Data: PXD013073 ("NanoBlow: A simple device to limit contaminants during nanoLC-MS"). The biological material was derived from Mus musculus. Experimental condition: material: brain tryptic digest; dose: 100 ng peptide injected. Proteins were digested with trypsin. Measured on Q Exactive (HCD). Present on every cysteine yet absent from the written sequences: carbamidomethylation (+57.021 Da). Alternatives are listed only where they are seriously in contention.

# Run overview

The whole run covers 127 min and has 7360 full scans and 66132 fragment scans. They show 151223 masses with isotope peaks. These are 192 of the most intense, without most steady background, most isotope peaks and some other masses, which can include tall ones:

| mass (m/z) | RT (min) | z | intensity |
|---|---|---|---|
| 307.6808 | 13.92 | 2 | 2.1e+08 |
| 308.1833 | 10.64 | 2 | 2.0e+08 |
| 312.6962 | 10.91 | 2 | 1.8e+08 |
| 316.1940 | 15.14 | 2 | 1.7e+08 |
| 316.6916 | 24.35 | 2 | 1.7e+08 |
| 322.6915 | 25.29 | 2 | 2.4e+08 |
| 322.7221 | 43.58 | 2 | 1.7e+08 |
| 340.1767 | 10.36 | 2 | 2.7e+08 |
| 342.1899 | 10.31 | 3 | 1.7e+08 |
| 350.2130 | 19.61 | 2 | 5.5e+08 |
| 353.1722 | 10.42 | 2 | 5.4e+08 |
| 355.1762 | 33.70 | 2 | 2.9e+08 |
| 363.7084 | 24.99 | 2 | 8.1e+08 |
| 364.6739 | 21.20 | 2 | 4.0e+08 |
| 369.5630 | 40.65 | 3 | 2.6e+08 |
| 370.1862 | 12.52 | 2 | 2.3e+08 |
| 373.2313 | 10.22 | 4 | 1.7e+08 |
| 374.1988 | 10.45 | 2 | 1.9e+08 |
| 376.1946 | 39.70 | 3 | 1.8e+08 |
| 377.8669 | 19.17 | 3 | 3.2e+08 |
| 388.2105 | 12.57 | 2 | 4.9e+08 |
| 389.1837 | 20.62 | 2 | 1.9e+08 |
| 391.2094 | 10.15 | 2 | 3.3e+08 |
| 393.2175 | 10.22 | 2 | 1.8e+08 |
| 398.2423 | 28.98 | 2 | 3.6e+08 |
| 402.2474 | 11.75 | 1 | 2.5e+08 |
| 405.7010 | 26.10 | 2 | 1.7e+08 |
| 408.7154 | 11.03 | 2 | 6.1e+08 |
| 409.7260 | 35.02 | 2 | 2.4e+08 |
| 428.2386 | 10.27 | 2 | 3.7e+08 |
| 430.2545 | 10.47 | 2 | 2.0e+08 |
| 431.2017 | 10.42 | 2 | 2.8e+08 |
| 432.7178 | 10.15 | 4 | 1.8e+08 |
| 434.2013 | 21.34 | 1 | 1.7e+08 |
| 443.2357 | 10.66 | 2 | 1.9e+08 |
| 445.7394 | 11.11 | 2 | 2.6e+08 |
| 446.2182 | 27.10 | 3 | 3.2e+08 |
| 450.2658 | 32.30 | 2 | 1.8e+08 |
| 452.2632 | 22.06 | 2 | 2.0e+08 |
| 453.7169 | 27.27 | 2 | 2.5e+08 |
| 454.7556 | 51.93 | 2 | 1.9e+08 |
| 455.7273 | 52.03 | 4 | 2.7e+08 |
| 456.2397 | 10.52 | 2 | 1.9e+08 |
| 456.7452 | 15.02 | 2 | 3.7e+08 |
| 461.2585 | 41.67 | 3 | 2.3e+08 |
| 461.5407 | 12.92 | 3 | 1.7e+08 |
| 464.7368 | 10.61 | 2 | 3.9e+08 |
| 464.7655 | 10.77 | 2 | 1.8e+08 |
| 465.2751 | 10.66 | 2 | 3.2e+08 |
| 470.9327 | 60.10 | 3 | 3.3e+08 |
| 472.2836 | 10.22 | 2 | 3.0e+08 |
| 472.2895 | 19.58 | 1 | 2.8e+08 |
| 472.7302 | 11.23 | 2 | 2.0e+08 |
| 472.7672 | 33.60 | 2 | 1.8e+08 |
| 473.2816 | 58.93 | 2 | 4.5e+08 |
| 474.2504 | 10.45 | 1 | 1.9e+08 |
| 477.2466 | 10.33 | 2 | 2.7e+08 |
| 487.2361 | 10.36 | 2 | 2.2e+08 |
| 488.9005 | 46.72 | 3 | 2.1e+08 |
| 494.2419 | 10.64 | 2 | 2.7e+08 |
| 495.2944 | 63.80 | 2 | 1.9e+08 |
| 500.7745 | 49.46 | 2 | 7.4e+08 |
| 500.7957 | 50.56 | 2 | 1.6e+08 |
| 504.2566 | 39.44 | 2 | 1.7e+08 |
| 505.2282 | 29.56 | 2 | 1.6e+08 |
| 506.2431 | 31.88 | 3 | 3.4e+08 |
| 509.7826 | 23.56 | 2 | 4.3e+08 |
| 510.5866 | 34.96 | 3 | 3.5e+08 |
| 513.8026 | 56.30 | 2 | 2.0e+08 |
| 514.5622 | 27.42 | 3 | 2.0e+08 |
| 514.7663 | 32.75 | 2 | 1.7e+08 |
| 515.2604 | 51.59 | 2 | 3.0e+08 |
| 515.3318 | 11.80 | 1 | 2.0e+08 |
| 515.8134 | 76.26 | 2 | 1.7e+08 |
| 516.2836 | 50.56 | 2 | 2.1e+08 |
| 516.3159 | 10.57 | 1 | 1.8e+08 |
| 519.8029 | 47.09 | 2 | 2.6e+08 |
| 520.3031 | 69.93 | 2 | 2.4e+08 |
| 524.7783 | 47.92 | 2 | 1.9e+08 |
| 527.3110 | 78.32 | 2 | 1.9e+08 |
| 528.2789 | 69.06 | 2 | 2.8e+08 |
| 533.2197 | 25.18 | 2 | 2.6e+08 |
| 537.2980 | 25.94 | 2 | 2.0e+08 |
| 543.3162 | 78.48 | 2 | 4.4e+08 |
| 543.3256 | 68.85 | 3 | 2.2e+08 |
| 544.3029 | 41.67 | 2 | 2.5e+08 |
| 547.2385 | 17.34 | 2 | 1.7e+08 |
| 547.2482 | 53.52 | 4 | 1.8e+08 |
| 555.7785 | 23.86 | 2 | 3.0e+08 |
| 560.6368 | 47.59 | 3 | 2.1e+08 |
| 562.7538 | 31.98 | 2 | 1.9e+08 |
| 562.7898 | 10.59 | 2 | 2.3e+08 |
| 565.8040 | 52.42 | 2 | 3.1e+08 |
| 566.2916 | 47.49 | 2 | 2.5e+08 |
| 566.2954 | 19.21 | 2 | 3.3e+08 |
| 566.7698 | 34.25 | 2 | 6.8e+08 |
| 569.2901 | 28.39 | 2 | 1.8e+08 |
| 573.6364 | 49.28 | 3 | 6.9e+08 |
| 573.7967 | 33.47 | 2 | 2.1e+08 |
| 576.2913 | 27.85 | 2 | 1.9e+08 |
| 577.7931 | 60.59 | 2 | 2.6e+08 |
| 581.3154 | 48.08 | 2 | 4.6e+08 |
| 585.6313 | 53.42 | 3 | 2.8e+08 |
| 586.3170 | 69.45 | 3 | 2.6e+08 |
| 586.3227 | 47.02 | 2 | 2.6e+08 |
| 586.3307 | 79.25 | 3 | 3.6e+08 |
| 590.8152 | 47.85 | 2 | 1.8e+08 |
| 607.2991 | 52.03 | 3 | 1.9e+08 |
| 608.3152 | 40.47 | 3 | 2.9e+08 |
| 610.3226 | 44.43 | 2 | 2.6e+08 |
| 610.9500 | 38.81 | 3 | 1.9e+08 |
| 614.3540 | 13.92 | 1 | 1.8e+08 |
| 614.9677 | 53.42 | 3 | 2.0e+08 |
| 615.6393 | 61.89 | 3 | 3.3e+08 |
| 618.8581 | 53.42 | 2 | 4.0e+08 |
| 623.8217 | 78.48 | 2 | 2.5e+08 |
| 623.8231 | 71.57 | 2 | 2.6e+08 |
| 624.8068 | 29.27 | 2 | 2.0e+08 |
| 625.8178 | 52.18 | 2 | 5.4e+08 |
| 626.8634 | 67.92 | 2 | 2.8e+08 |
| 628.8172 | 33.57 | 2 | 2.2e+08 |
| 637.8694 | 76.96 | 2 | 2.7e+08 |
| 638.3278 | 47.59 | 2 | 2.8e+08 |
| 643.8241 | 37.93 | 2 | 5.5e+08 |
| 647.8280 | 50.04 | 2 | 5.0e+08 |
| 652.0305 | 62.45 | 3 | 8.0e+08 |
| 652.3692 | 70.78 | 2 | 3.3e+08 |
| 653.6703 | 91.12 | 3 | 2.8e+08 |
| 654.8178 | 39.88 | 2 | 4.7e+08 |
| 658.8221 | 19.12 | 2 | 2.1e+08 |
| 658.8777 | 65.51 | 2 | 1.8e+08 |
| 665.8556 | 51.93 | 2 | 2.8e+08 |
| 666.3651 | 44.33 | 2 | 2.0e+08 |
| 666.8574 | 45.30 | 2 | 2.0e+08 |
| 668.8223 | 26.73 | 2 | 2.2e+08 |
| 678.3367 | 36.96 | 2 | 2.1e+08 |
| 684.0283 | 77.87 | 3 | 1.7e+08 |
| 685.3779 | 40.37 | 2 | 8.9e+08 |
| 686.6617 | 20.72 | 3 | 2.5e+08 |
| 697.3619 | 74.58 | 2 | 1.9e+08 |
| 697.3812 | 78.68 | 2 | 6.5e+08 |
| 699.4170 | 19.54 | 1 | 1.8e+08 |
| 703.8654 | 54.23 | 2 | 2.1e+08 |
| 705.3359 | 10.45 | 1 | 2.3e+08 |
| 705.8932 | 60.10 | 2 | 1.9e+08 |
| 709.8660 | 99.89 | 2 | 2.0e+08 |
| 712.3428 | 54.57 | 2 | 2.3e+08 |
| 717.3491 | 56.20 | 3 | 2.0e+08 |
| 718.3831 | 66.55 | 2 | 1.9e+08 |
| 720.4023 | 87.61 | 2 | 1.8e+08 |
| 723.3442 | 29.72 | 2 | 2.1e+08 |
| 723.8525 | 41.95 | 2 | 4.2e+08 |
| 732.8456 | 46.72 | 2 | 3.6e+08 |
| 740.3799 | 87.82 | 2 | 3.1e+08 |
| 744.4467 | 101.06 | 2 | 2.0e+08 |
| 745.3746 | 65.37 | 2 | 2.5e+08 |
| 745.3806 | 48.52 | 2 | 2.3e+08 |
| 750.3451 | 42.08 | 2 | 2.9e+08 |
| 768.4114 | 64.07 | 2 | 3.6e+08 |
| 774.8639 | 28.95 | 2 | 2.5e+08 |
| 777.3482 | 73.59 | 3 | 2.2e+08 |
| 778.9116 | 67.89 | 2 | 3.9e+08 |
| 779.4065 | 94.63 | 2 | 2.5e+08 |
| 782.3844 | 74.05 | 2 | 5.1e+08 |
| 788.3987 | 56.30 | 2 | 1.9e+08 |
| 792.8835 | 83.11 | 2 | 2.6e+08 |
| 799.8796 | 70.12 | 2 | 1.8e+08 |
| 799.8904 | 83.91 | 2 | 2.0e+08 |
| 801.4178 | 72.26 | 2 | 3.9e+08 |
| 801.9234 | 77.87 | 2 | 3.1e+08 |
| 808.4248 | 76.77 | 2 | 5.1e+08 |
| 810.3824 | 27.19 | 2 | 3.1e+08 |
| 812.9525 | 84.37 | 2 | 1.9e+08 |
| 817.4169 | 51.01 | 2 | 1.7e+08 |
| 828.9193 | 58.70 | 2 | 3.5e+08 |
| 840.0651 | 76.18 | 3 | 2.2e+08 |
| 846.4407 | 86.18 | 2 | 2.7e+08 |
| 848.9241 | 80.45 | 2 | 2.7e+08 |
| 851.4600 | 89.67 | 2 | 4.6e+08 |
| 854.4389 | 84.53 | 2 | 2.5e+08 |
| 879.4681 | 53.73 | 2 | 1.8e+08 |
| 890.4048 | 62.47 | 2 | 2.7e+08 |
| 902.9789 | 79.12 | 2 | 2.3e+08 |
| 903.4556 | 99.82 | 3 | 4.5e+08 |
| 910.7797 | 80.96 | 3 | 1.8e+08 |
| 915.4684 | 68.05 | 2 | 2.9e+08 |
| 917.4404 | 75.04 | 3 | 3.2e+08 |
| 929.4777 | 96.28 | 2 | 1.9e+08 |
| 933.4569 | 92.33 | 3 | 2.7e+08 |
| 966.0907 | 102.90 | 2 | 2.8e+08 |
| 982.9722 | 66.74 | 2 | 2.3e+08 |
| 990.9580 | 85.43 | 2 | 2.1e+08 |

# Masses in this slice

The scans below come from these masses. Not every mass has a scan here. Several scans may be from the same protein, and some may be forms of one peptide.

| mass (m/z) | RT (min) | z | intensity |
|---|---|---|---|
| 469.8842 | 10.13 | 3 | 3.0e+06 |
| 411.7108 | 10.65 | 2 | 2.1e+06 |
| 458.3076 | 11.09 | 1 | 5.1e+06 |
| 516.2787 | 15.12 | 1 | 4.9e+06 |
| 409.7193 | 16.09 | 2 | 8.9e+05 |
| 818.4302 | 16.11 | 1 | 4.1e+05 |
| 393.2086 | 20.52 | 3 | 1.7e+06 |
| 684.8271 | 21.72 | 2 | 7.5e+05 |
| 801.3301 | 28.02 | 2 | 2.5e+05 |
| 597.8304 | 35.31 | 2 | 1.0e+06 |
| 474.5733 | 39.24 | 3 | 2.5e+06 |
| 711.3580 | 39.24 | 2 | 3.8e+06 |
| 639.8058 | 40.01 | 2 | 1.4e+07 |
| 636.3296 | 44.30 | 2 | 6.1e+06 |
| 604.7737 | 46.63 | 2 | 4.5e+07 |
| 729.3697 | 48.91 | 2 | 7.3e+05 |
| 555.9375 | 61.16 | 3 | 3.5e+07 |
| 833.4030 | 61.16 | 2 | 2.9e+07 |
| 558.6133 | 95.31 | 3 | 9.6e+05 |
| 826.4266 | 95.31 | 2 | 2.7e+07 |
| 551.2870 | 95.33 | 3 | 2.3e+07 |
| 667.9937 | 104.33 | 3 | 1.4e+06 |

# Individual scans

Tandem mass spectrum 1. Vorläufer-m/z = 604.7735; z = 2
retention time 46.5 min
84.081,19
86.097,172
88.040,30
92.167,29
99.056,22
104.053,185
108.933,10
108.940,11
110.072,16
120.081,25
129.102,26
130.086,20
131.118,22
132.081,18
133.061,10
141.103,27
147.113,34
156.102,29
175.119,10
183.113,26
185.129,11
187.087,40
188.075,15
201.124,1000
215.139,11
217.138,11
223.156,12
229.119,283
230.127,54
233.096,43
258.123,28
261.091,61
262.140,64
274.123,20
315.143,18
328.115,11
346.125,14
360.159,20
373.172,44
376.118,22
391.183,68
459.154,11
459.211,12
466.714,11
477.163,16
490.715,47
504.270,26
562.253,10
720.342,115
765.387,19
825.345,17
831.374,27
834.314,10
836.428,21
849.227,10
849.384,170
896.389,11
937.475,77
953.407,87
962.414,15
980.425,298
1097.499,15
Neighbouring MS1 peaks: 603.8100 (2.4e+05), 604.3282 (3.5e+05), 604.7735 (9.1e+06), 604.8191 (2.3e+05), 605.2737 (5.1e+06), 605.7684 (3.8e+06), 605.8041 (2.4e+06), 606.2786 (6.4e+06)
Labelled peaks: y1 (147.113), y2 (262.140), y3 (391.183), y4 (504.270), y6 (720.342), y7 (849.384), y8 (980.425), y8²⁺ (490.715), b2 (229.119), b3 (360.159), y1-H2O (129.102), y1-NH3 (130.086), y3-H2O (373.172), y7-H2O (831.374), y8-H2O (962.414), a1 (88.040), a2 (201.124), int. TI (215.139), int. ME-CO (233.096), int. ME (261.091), int. EDT-H2O (328.115), int. EDT (346.125), int. MED (376.118), int. EDTI (459.211), int. MEDT (477.163), imm(K-NH3) (84.081), imm(L/I) (86.097), imm(M) (104.053)
Best candidate: DIMEDTIEDK [99%]

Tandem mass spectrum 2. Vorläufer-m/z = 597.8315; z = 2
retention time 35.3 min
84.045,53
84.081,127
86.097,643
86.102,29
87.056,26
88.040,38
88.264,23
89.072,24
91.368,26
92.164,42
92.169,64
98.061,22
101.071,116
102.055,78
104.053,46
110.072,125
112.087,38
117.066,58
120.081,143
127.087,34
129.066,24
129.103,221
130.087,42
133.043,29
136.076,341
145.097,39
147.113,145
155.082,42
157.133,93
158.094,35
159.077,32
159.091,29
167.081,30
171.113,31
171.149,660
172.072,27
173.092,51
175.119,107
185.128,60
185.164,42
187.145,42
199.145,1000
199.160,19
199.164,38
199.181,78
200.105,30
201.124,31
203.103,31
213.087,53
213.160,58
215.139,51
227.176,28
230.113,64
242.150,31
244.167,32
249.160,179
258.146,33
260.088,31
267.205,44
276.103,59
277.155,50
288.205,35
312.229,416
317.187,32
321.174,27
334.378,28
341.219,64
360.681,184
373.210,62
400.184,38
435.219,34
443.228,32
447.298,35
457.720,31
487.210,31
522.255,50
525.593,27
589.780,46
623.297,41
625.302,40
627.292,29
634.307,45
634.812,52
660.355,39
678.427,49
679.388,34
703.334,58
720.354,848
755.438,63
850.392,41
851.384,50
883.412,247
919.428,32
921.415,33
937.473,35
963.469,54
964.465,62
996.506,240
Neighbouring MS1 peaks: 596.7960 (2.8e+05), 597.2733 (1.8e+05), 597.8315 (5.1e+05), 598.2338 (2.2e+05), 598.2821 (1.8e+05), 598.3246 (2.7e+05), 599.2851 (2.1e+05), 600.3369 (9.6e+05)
Labelled peaks: y1 (147.113), y3 (321.174), y4 (435.219), y5 (522.255), y6 (623.297), y7 (720.354), y7²⁺ (360.681), y8 (883.412), y9 (996.506), b2 (199.145), b3 (312.229), y1-H2O (129.103), y1-NH3 (130.087), y7-NH3 (703.334), a2 (171.149), int. VL-CO (185.164), int. VL (213.160), int. LY-CO (249.160), int. LY (277.155), int. PTSN (400.184), imm(K-NH3) (84.081), imm(L/I) (86.097), imm(N) (87.056), imm(Y) (136.076)
Best candidate: VVLYPTSNSSK [90%]

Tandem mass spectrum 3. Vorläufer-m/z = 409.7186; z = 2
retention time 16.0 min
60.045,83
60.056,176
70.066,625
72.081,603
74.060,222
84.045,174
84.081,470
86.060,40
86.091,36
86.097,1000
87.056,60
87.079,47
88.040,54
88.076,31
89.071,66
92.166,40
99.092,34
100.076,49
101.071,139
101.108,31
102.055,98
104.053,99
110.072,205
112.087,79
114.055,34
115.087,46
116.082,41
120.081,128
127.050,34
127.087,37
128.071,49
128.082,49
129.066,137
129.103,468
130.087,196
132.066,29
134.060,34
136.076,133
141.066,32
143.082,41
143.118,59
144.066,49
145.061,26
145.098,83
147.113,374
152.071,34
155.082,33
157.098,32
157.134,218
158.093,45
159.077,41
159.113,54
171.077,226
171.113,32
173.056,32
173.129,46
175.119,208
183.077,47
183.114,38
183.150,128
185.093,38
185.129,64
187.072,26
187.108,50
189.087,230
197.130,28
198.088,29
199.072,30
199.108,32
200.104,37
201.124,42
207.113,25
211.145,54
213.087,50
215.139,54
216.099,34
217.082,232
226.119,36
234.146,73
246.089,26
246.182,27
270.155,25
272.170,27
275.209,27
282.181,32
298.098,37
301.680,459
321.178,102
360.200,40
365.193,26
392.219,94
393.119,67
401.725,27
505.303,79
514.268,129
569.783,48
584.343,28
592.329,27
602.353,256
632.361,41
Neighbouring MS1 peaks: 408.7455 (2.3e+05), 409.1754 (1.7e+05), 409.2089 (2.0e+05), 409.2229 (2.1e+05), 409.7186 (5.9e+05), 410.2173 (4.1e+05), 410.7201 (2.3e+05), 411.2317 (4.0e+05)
Labelled peaks: y1 (147.113), y2 (234.146), y3 (321.178), y4 (392.219), y5 (505.303), y6 (602.353), y6²⁺ (301.680), b2 (217.082), y1-H2O (129.103), y1-NH3 (130.087), y6-H2O (584.343), b2-H2O (199.072), a1 (74.060), a2 (189.087), int. PLA (282.181), imm(S) (60.045), imm(P) (70.066), imm(K-NH3) (84.081), imm(L/I) (86.097), imm(D) (88.040), imm(K) (101.108)
Best candidate: TDPLASSK [99%]

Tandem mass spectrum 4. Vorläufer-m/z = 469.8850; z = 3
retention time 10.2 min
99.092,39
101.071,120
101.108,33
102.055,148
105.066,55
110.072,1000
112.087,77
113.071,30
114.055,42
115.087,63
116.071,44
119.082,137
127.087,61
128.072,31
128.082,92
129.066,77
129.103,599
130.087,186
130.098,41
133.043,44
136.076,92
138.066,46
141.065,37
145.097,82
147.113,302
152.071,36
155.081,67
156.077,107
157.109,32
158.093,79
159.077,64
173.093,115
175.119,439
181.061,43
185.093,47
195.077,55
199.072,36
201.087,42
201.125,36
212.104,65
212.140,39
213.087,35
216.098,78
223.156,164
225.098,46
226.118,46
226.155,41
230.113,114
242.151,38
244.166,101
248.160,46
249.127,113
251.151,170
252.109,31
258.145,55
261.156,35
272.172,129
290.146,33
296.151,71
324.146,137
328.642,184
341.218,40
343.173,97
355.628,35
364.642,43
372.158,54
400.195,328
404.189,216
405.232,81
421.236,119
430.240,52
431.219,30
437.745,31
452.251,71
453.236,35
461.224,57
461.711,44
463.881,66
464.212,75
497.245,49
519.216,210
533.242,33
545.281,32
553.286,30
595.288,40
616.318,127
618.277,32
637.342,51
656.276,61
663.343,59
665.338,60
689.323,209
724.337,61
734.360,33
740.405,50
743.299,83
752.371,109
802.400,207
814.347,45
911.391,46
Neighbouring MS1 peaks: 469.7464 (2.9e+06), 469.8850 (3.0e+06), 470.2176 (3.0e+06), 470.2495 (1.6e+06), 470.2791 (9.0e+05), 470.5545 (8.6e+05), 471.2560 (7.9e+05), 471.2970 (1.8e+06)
Labelled peaks: y1 (175.119), y2 (290.146), y4 (404.189), y5 (519.216), y6 (656.276), y6²⁺ (328.642), y7²⁺ (372.158), y8 (814.347), y9 (911.391), y11²⁺ (533.242), b3 (343.173), b4 (400.195), b5 (497.245), b5²⁺ (249.127), b7 (665.338), b8 (752.371), y1-H2O (157.109), y1-NH3 (158.093), b8-H2O (734.360), a7 (637.342), precursor-H2O³⁺ (463.881), precursor-NH3³⁺ (464.212), imm(H) (110.072), imm(R-NH3) (112.087)
Best candidate: RADGPPASHDGGDR [99%]

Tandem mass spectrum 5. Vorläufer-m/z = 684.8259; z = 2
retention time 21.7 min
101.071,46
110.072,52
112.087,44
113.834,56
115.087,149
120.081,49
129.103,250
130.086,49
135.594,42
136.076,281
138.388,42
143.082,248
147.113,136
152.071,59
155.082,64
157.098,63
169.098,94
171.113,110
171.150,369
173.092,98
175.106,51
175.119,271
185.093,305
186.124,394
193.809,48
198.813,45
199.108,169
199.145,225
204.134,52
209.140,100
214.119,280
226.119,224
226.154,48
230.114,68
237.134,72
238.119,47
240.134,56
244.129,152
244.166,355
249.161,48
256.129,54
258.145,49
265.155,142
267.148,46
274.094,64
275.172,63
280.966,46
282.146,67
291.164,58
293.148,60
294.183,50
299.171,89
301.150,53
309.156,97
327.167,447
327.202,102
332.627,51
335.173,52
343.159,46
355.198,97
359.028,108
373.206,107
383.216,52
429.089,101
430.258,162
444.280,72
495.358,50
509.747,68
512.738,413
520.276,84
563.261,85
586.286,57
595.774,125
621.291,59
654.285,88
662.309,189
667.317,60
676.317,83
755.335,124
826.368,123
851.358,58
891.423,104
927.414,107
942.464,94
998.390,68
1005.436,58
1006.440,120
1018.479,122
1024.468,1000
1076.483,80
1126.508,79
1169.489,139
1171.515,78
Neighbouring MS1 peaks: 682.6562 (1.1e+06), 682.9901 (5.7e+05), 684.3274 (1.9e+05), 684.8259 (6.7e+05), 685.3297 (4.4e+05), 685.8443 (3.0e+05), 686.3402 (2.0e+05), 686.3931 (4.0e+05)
Labelled peaks: y1 (175.119), y5 (654.285), y6 (755.335), y7 (826.368), y8 (927.414), y9 (1024.468), y9²⁺ (512.738), y10²⁺ (563.261), b2 (143.082), b3 (244.129), b3-H2O (226.119), b4-H2O (327.167), a2 (115.087), imm(R-NH3) (112.087), imm(Y) (136.076)
Best candidate: AATTPTATYNSDR [99%]

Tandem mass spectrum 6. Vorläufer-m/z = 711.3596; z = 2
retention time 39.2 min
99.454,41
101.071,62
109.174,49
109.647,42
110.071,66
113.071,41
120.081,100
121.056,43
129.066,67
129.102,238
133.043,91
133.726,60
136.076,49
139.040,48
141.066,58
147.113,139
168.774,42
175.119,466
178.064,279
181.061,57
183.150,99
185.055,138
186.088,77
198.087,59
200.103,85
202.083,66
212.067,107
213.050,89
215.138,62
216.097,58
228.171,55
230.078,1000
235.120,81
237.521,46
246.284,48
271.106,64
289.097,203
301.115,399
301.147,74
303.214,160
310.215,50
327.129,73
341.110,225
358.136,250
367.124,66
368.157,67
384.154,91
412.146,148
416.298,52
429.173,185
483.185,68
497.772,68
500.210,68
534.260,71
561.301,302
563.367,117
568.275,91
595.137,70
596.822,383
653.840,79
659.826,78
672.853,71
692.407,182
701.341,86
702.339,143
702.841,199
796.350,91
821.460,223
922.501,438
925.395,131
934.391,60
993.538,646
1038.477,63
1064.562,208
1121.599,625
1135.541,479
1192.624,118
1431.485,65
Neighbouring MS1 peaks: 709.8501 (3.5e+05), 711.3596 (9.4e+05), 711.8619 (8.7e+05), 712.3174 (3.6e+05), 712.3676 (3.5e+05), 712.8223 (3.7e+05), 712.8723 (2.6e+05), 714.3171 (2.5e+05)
Labelled peaks: y1 (175.119), y2 (303.214), y3 (416.298), y4 (563.367), y5 (692.407), y6 (821.460), y7 (922.501), y8 (993.538), y10 (1121.599), y10²⁺ (561.301), y11 (1192.624), y11²⁺ (596.822), y12²⁺ (653.840), b2 (230.078), b3 (301.115), b4 (358.136), b5 (429.173), b6 (500.210), b2-H2O (212.067), b2-NH3 (213.050), b4-NH3 (341.110), b5-NH3 (412.146), b6-NH3 (483.185), a2 (202.083), precursor-NH3²⁺ (702.841), int. AG-CO (101.071), int. AG (129.066), int. NA (186.088), int. AGA (200.103), imm(F) (120.081)
Best candidate: DNAGAATEEFIKR [99%]

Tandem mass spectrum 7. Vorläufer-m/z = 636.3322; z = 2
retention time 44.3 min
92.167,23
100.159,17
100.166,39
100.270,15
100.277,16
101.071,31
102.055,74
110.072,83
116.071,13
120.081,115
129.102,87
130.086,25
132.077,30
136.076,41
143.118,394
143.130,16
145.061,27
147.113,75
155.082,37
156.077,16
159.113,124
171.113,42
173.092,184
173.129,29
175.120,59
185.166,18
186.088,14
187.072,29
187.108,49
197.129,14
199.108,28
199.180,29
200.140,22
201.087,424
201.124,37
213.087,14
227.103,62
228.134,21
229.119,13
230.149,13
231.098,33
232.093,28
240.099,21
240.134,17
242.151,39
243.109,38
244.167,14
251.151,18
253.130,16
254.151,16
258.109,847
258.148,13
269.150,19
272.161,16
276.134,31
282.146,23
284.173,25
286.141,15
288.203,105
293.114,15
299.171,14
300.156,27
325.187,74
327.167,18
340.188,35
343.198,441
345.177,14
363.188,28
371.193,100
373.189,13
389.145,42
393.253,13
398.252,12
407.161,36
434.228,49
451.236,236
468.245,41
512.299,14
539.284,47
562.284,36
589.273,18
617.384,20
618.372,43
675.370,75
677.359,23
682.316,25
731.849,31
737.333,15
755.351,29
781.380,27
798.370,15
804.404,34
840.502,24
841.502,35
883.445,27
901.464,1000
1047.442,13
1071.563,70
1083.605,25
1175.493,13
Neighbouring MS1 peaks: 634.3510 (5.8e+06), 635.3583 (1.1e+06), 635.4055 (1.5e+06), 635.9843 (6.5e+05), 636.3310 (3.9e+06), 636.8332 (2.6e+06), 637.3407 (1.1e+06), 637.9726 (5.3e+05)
Labelled peaks: y1 (147.113), y3 (363.188), y4 (434.228), y5 (562.284), y6 (675.370), y7 (804.404), y8 (901.464), y8²⁺ (451.236), y10 (1071.563), b2 (201.087), b3 (258.109), b4 (371.193), b5 (468.245), y1-H2O (129.102), y1-NH3 (130.086), y2-H2O (258.148), y3-H2O (345.177), b3-H2O (240.099), a2 (173.092), a4 (343.198), int. GI-CO (143.118), int. GI (171.113), int. EG (187.072), int. PE-CO (199.108), int. PE (227.103), int. LQ (242.151), int. EGI-H2O (282.146), int. EGI (300.156), int. IPE (340.188), int. PELQA (539.284), imm(Q) (101.071), imm(E) (102.055)
Best candidate: AEGIPELQASEK [99%]

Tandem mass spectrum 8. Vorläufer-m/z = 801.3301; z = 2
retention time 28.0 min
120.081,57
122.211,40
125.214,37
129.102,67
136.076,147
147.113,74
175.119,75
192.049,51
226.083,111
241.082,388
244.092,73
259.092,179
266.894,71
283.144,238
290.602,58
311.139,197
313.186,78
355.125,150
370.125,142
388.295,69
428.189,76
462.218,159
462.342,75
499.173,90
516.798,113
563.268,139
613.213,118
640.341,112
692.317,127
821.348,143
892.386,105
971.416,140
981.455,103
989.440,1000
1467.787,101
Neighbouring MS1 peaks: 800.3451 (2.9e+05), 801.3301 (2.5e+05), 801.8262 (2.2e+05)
Labelled peaks: y1 (147.113), y4 (462.218), y5 (563.268), y6 (692.317), y7 (821.348), y8 (892.386), y9 (989.440), b2 (241.082), b3 (370.125), b4 (499.173), b5 (613.213), y1-H2O (129.102), y9-H2O (971.416), int. EN-H2O (226.083), int. EN (244.092), int. EE (259.092)
Best candidate: [-17.0265]-QEEENPAEETGEEK [99%]

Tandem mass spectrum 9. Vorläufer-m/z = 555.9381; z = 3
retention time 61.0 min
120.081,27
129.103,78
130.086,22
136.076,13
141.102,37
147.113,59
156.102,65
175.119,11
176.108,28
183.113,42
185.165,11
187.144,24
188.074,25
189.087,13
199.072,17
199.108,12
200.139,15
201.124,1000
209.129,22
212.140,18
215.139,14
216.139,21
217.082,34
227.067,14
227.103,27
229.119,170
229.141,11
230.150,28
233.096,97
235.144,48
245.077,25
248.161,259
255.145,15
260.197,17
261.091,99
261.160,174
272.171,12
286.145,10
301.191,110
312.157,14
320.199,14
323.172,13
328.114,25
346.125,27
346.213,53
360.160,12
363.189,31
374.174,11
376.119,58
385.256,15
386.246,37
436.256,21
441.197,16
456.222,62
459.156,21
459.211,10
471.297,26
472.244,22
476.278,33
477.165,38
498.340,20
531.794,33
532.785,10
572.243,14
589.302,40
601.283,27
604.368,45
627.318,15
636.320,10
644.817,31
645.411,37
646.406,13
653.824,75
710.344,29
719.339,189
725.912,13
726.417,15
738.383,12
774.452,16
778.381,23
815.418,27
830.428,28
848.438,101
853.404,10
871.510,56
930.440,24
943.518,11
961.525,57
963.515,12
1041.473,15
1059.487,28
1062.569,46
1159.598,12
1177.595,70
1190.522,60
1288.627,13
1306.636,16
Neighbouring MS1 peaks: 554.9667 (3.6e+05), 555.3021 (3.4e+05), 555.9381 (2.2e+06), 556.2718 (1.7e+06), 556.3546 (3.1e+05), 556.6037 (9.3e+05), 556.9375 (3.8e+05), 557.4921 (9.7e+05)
Against scan 1, this peptide measures about 457.26 Da heavier. Shared peaks include that scan's b2, b3 and y1. Moved by the same mass, divided by the ion's charge: that scan's y3 to 848.438 (y7 here), y4 to 961.525 (y8 here), y6 to 1177.595 (y10 here), y7 to 1306.636 (y11 here), y8²⁺ to 719.339 (y12²⁺ here).
Labelled peaks: y1 (147.113), y2 (248.161), y3 (363.189), y4 (476.278), y5 (604.368), y7 (848.438), y8 (961.525), y9 (1062.569), y9²⁺ (531.794), y10 (1177.595), y10²⁺ (589.302), y11 (1306.636), y11²⁺ (653.824), y12²⁺ (719.339), b2 (229.119), b3 (360.160), b10 (1190.522), y1-H2O (129.103), y1-NH3 (130.086), y2-H2O (230.150), y7-H2O (830.428), y8-H2O (943.518), y11-H2O (1288.627), y11-H2O²⁺ (644.817), y12-H2O²⁺ (710.344), a2 (201.124), int. TI-CO (187.144), int. DT-CO (189.087), int. DT-H2O (199.072), int. TI (215.139), int. DT (217.082), int. ED-H2O (227.067), int. ME-CO (233.096), int. ED (245.077), int. ME (261.091), int. EDT-H2O (328.114), int. EDT (346.125), int. IME (374.174), int. MED (376.119), int. EDTI (459.211), int. DKLD (472.244), int. MEDT (477.165)
Best candidate: DIMEDTIEDKLDTK [99%]

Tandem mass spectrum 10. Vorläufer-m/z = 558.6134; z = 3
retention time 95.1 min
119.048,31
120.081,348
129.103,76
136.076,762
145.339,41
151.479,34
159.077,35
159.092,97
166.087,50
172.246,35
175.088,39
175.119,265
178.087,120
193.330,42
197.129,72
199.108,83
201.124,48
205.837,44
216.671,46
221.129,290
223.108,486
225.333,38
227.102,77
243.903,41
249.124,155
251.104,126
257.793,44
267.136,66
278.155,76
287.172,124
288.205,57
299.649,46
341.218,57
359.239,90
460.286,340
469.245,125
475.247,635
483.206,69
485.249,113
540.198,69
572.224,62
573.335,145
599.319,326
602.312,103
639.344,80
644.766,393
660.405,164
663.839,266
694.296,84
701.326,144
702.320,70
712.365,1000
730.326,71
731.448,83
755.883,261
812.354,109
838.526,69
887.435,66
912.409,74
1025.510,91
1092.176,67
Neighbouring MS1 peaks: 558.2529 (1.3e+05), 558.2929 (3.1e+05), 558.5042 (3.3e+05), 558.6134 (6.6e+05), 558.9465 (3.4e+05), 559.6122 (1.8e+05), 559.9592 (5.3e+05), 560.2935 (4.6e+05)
Labelled peaks: y1 (175.119), y2 (288.205), y3 (359.239), y4 (460.286), y6 (660.405), y7 (731.448), y11²⁺ (599.319), y12²⁺ (663.839), y13²⁺ (712.365), y13³⁺ (475.247), y14²⁺ (755.883), b2 (251.104), b7 (812.354), a2 (223.108), int. PE-CO (199.108), int. TV (201.124), int. PE (227.102), imm(Y) (136.076)
Best candidate: YSPEEIAMATVTALR with a sodium ion in place of a proton (+21.982 Da); the site is not settled [90%]

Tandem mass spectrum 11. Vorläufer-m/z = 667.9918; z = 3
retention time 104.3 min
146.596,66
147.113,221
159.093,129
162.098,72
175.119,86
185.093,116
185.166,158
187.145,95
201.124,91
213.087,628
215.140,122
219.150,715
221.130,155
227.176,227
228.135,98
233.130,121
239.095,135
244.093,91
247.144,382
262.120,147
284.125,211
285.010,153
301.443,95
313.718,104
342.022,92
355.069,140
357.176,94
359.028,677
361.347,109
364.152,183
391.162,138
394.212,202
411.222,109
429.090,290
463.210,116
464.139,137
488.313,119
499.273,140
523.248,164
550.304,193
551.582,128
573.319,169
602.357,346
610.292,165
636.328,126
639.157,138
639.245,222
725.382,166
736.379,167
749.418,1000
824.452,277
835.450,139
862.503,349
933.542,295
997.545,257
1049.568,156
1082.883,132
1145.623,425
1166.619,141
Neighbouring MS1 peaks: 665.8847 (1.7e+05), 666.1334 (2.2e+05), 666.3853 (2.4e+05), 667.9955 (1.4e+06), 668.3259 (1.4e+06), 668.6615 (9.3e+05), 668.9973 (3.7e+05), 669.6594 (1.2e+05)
Labelled peaks: y1 (147.113), y4 (488.313), y5 (602.357), y6 (749.418), y7 (862.503), y8 (933.542), y10 (1145.623), y10²⁺ (573.319), b2 (247.144), b3 (394.212), b5 (610.292), a2 (219.150), int. PDA (284.125), int. NEL (357.176), int. FTD (364.152), int. FNE (391.162)
Best candidate: VFFTDSCPDALFNELVK [99%]

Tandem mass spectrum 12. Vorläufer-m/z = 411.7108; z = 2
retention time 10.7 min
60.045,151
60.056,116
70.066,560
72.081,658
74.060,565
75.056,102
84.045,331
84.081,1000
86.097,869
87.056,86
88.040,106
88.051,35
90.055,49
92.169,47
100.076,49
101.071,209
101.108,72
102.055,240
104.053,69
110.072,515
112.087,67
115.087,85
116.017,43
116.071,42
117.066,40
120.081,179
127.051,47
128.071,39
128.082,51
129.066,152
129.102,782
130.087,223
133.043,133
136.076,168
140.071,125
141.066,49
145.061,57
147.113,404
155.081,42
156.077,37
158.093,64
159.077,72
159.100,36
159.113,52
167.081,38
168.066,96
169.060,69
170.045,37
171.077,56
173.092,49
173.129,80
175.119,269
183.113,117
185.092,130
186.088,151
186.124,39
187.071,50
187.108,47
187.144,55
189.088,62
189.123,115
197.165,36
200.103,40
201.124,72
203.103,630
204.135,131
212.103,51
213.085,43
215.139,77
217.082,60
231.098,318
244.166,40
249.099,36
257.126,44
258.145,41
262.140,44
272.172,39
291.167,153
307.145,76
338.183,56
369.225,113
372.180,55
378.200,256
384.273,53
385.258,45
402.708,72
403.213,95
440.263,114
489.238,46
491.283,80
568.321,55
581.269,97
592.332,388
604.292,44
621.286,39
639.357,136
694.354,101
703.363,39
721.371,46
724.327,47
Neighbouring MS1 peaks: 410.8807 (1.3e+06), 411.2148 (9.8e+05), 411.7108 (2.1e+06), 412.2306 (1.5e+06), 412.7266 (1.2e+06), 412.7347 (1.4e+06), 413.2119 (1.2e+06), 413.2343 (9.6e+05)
Labelled peaks: y1 (147.113), y2 (204.135), y3 (291.167), y4 (378.200), y5 (491.283), y6 (592.332), y7 (721.371), b2 (231.098), y1-H2O (129.102), y1-NH3 (130.087), y2-H2O (186.124), y2-NH3 (187.108), y7-H2O (703.363), b2-H2O (213.085), a1 (74.060), a2 (203.103), precursor-H2O²⁺ (402.708), imm(S) (60.045), imm(E-H2O) (84.045), imm(K-NH3) (84.081), imm(L/I) (86.097), imm(K) (101.108), imm(E) (102.055)
Best candidate: TETLSSGK [90%]

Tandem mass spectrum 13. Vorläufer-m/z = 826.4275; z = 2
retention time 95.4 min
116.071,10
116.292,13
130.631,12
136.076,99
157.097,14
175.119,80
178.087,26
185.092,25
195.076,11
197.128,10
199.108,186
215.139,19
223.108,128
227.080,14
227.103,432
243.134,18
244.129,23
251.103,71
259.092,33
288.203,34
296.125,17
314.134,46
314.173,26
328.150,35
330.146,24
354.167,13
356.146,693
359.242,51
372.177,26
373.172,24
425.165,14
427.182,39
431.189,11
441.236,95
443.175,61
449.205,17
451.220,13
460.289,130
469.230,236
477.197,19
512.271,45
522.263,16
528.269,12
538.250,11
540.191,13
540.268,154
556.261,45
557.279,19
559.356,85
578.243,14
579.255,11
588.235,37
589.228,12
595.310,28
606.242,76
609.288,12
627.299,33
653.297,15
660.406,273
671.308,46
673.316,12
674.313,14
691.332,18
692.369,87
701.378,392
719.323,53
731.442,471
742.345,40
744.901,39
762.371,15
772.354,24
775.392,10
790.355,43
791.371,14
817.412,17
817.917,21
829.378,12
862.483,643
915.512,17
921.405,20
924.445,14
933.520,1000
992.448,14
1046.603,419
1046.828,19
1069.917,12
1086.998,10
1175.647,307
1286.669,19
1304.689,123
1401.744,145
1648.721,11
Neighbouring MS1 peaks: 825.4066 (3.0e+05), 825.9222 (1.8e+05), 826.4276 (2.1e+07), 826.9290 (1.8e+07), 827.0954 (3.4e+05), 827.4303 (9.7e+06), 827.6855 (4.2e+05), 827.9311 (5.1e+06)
Relative to scan 10, this peptide measures about 21.98 Da lighter. Shared peaks include scan 10's b2, y1, y2, y3, y4, y6 and y7. Moved by the same mass, divided by the ion's charge: that scan's y13²⁺ to 701.378.
Labelled peaks: y1 (175.119), y2 (288.203), y3 (359.242), y4 (460.289), y5 (559.356), y6 (660.406), y7 (731.442), y8 (862.483), y9 (933.520), y10 (1046.603), y11 (1175.647), y12 (1304.689), y13 (1401.744), y13²⁺ (701.378), b2 (251.103), b4 (477.197), b5 (606.242), b6 (719.323), b8 (921.405), b9 (992.448), y9-H2O (915.512), y12-H2O (1286.669), y13-H2O²⁺ (692.369), b3-H2O (330.146), b5-H2O (588.235), b7-H2O (772.354), a2 (223.108), a4 (449.205), a5 (578.243), a6 (691.332), precursor-H2O²⁺ (817.412), precursor-NH3²⁺ (817.917), int. SP-CO (157.097), int. SP (185.092), int. PE-CO (199.108), int. EI-CO (215.139), int. PE (227.103), int. EI (243.134), int. EE (259.092), int. SPE-H2O (296.125), int. SPE (314.134), int. EIA (314.173), int. EEI-H2O (354.167), int. PEE (356.146), int. EEI (372.177), int. SPEE (443.175), int. PEEI (469.230), int. PEEIA (540.268), int. PEEIAM (671.308), imm(Y) (136.076)
Best candidate: YSPEEIAMATVTALR [99%]

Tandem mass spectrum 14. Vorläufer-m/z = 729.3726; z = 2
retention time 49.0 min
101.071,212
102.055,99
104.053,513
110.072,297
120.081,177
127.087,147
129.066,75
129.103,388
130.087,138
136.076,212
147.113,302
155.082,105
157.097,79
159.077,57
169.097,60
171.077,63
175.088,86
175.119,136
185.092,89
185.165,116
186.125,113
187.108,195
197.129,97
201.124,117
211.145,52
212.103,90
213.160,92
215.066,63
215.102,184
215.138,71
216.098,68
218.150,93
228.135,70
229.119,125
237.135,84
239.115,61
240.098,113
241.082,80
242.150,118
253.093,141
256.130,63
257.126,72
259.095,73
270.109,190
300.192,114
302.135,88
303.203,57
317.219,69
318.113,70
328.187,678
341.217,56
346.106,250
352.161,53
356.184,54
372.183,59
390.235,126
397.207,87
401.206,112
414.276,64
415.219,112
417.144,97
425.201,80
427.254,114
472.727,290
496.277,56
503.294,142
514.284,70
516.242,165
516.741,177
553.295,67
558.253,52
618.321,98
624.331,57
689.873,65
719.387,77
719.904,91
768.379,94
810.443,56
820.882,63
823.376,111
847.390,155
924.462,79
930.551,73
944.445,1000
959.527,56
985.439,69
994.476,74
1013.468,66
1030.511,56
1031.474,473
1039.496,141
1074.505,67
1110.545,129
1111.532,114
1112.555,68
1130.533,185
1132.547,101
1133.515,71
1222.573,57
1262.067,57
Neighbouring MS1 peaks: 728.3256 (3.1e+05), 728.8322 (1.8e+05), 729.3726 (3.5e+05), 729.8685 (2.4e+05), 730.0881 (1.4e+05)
Labelled peaks: y1 (175.119), y5 (503.294), y6 (618.321), y9 (847.390), y10 (944.445), y10²⁺ (472.727), y11 (1031.474), y11²⁺ (516.242), y12 (1130.533), b2 (215.102), b3 (328.187), b4 (427.254), b5 (514.284), y11-H2O (1013.468), b5-H2O (496.277), a2 (187.108), a3 (300.192), int. PGG (212.103), int. AGS (216.098), int. DIVS (415.219), y11²⁺ iso1 (516.741)
Best candidate: VDIVSPGGDN[+0.9840]AGSLR [99%]

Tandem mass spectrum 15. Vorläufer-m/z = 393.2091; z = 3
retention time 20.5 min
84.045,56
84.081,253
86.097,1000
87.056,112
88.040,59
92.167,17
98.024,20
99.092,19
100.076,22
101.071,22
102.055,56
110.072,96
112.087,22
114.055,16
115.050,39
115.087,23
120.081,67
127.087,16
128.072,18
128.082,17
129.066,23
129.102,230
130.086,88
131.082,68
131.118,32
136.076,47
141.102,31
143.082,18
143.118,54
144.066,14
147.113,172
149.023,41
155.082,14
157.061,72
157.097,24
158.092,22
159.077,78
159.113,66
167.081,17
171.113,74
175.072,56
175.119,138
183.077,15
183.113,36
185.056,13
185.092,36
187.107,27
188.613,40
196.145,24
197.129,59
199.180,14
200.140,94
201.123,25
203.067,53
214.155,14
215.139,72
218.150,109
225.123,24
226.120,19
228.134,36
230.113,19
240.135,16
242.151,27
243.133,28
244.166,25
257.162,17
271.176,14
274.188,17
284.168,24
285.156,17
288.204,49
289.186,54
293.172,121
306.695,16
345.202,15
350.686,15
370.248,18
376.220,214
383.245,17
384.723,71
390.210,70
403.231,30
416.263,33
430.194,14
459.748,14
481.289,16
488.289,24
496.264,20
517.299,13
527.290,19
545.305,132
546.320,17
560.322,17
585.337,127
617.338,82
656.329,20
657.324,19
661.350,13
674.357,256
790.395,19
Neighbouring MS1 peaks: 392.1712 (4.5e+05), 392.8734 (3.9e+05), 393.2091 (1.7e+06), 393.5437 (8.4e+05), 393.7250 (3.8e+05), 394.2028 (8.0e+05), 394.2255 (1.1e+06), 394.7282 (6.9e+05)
Labelled peaks: y1 (147.113), y2 (218.150), y3 (289.186), y4 (376.220), y4²⁺ (188.613), b2 (201.123), y1-H2O (129.102), y1-NH3 (130.086), y2-H2O (200.140), y3-H2O (271.176), b2-H2O (183.113), b3-H2O (240.135), int. SAA (230.113), imm(K-NH3) (84.081), imm(L/I) (86.097)
Best candidate: SLGTWGSLSAAK [90%]

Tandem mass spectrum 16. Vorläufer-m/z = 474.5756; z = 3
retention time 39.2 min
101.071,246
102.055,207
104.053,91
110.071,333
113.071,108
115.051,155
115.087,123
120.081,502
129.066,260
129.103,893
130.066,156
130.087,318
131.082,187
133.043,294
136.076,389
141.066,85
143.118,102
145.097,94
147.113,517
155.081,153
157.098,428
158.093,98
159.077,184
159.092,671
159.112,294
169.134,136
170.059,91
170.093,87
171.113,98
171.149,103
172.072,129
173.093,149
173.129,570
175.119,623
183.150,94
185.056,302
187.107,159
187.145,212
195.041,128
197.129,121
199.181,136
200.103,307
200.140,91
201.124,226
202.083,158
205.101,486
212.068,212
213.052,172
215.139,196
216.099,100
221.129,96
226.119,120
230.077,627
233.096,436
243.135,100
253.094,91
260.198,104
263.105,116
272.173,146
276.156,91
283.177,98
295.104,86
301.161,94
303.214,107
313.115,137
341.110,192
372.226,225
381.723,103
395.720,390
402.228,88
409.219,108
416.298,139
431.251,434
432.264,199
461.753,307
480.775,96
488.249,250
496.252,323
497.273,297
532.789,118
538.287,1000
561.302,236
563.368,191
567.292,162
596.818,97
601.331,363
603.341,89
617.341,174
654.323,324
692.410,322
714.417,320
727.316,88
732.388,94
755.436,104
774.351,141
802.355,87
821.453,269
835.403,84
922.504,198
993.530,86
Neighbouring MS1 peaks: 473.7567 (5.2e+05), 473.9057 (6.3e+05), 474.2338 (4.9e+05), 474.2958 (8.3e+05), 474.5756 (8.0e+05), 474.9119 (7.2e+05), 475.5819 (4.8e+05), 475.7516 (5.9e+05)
Same neutral mass as scan 6, at another charge and at about the same time. Recurring here: that scan's y3, y4, y5, y6, y7, y8, y10²⁺ and y11²⁺.
Labelled peaks: y1 (175.119), y2 (303.214), y3 (416.298), y4 (563.368), y5 (692.410), y6 (821.453), y7 (922.504), y7²⁺ (461.753), y8 (993.530), y8²⁺ (497.273), y9²⁺ (532.789), y10²⁺ (561.302), y11²⁺ (596.818), b2 (230.077), y1-NH3 (158.093), y3-NH3²⁺ (200.140), y6-H2O²⁺ (402.228), b2-H2O (212.068), b2-NH3 (213.052), b4-NH3 (341.110), a2 (202.083), int. AGA (200.103), imm(E) (102.055), imm(F) (120.081)
Best candidate: DNAGAATEEFIKR [99%]

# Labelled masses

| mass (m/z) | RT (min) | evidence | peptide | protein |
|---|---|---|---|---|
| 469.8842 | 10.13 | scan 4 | RADGPPASHDGGDR | Tbc1d10b |
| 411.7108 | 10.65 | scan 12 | TETLSSGK | Gprin1 |
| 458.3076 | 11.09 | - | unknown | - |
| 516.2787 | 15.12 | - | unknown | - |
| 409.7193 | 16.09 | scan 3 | TDPLASSK | Gprin1 |
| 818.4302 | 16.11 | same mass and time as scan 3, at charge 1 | TDPLASSK | Gprin1 |
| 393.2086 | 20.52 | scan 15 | SLGTWGSLSAAK | Gprin1 |
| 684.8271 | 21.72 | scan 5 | AATTPTATYNSDR | Cacng2 |
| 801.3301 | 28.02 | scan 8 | [-17.0265]-QEEENPAEETGEEK | Ensa |
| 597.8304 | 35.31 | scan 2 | VVLYPTSNSSK | Cadps2 |
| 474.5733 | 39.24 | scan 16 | DNAGAATEEFIKR | Aldoc |
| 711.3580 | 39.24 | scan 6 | DNAGAATEEFIKR | Aldoc |
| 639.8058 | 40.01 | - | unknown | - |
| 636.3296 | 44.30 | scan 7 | AEGIPELQASEK | Gprin1 |
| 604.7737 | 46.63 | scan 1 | DIMEDTIEDK | Stxbp1 |
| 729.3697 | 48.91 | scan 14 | VDIVSPGGDN[+0.9840]AGSLR | Gprin1 |
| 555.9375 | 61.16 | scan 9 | DIMEDTIEDKLDTK | Stxbp1 |
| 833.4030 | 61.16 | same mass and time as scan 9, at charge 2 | DIMEDTIEDKLDTK | Stxbp1 |
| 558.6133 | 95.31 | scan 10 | YSPEEIAMATVTALR plus a sodium ion in place of a proton (+21.982 Da), site not determined | Aldoc |
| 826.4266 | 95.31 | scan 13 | YSPEEIAMATVTALR | Aldoc |
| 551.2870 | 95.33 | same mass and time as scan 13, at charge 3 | YSPEEIAMATVTALR | Aldoc |
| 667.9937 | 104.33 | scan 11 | VFFTDSCPDALFNELVK | Stxbp1 |

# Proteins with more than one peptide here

- Scans 1, 9 and 11: 3 peptides of Syntaxin-binding protein 1 (Stxbp1, O08599). These scans cover residues 104-120 and 484-497 of its 594 residues.
- Scans 3, 7, 12, 14 and 15: 5 peptides of G protein-regulated inducer of neurite outgrowth 1 (Gprin1, Q3UNH4). These scans cover residues 178-192, 389-396, 440-451, 475-482 and 531-542 of its 932 residues.
- Scans 6, 10, 13 and 16: 2 peptides of Fructose-bisphosphate aldolase C (Aldoc, P05063). These scans cover residues 244-258 and 319-331 of its 363 residues.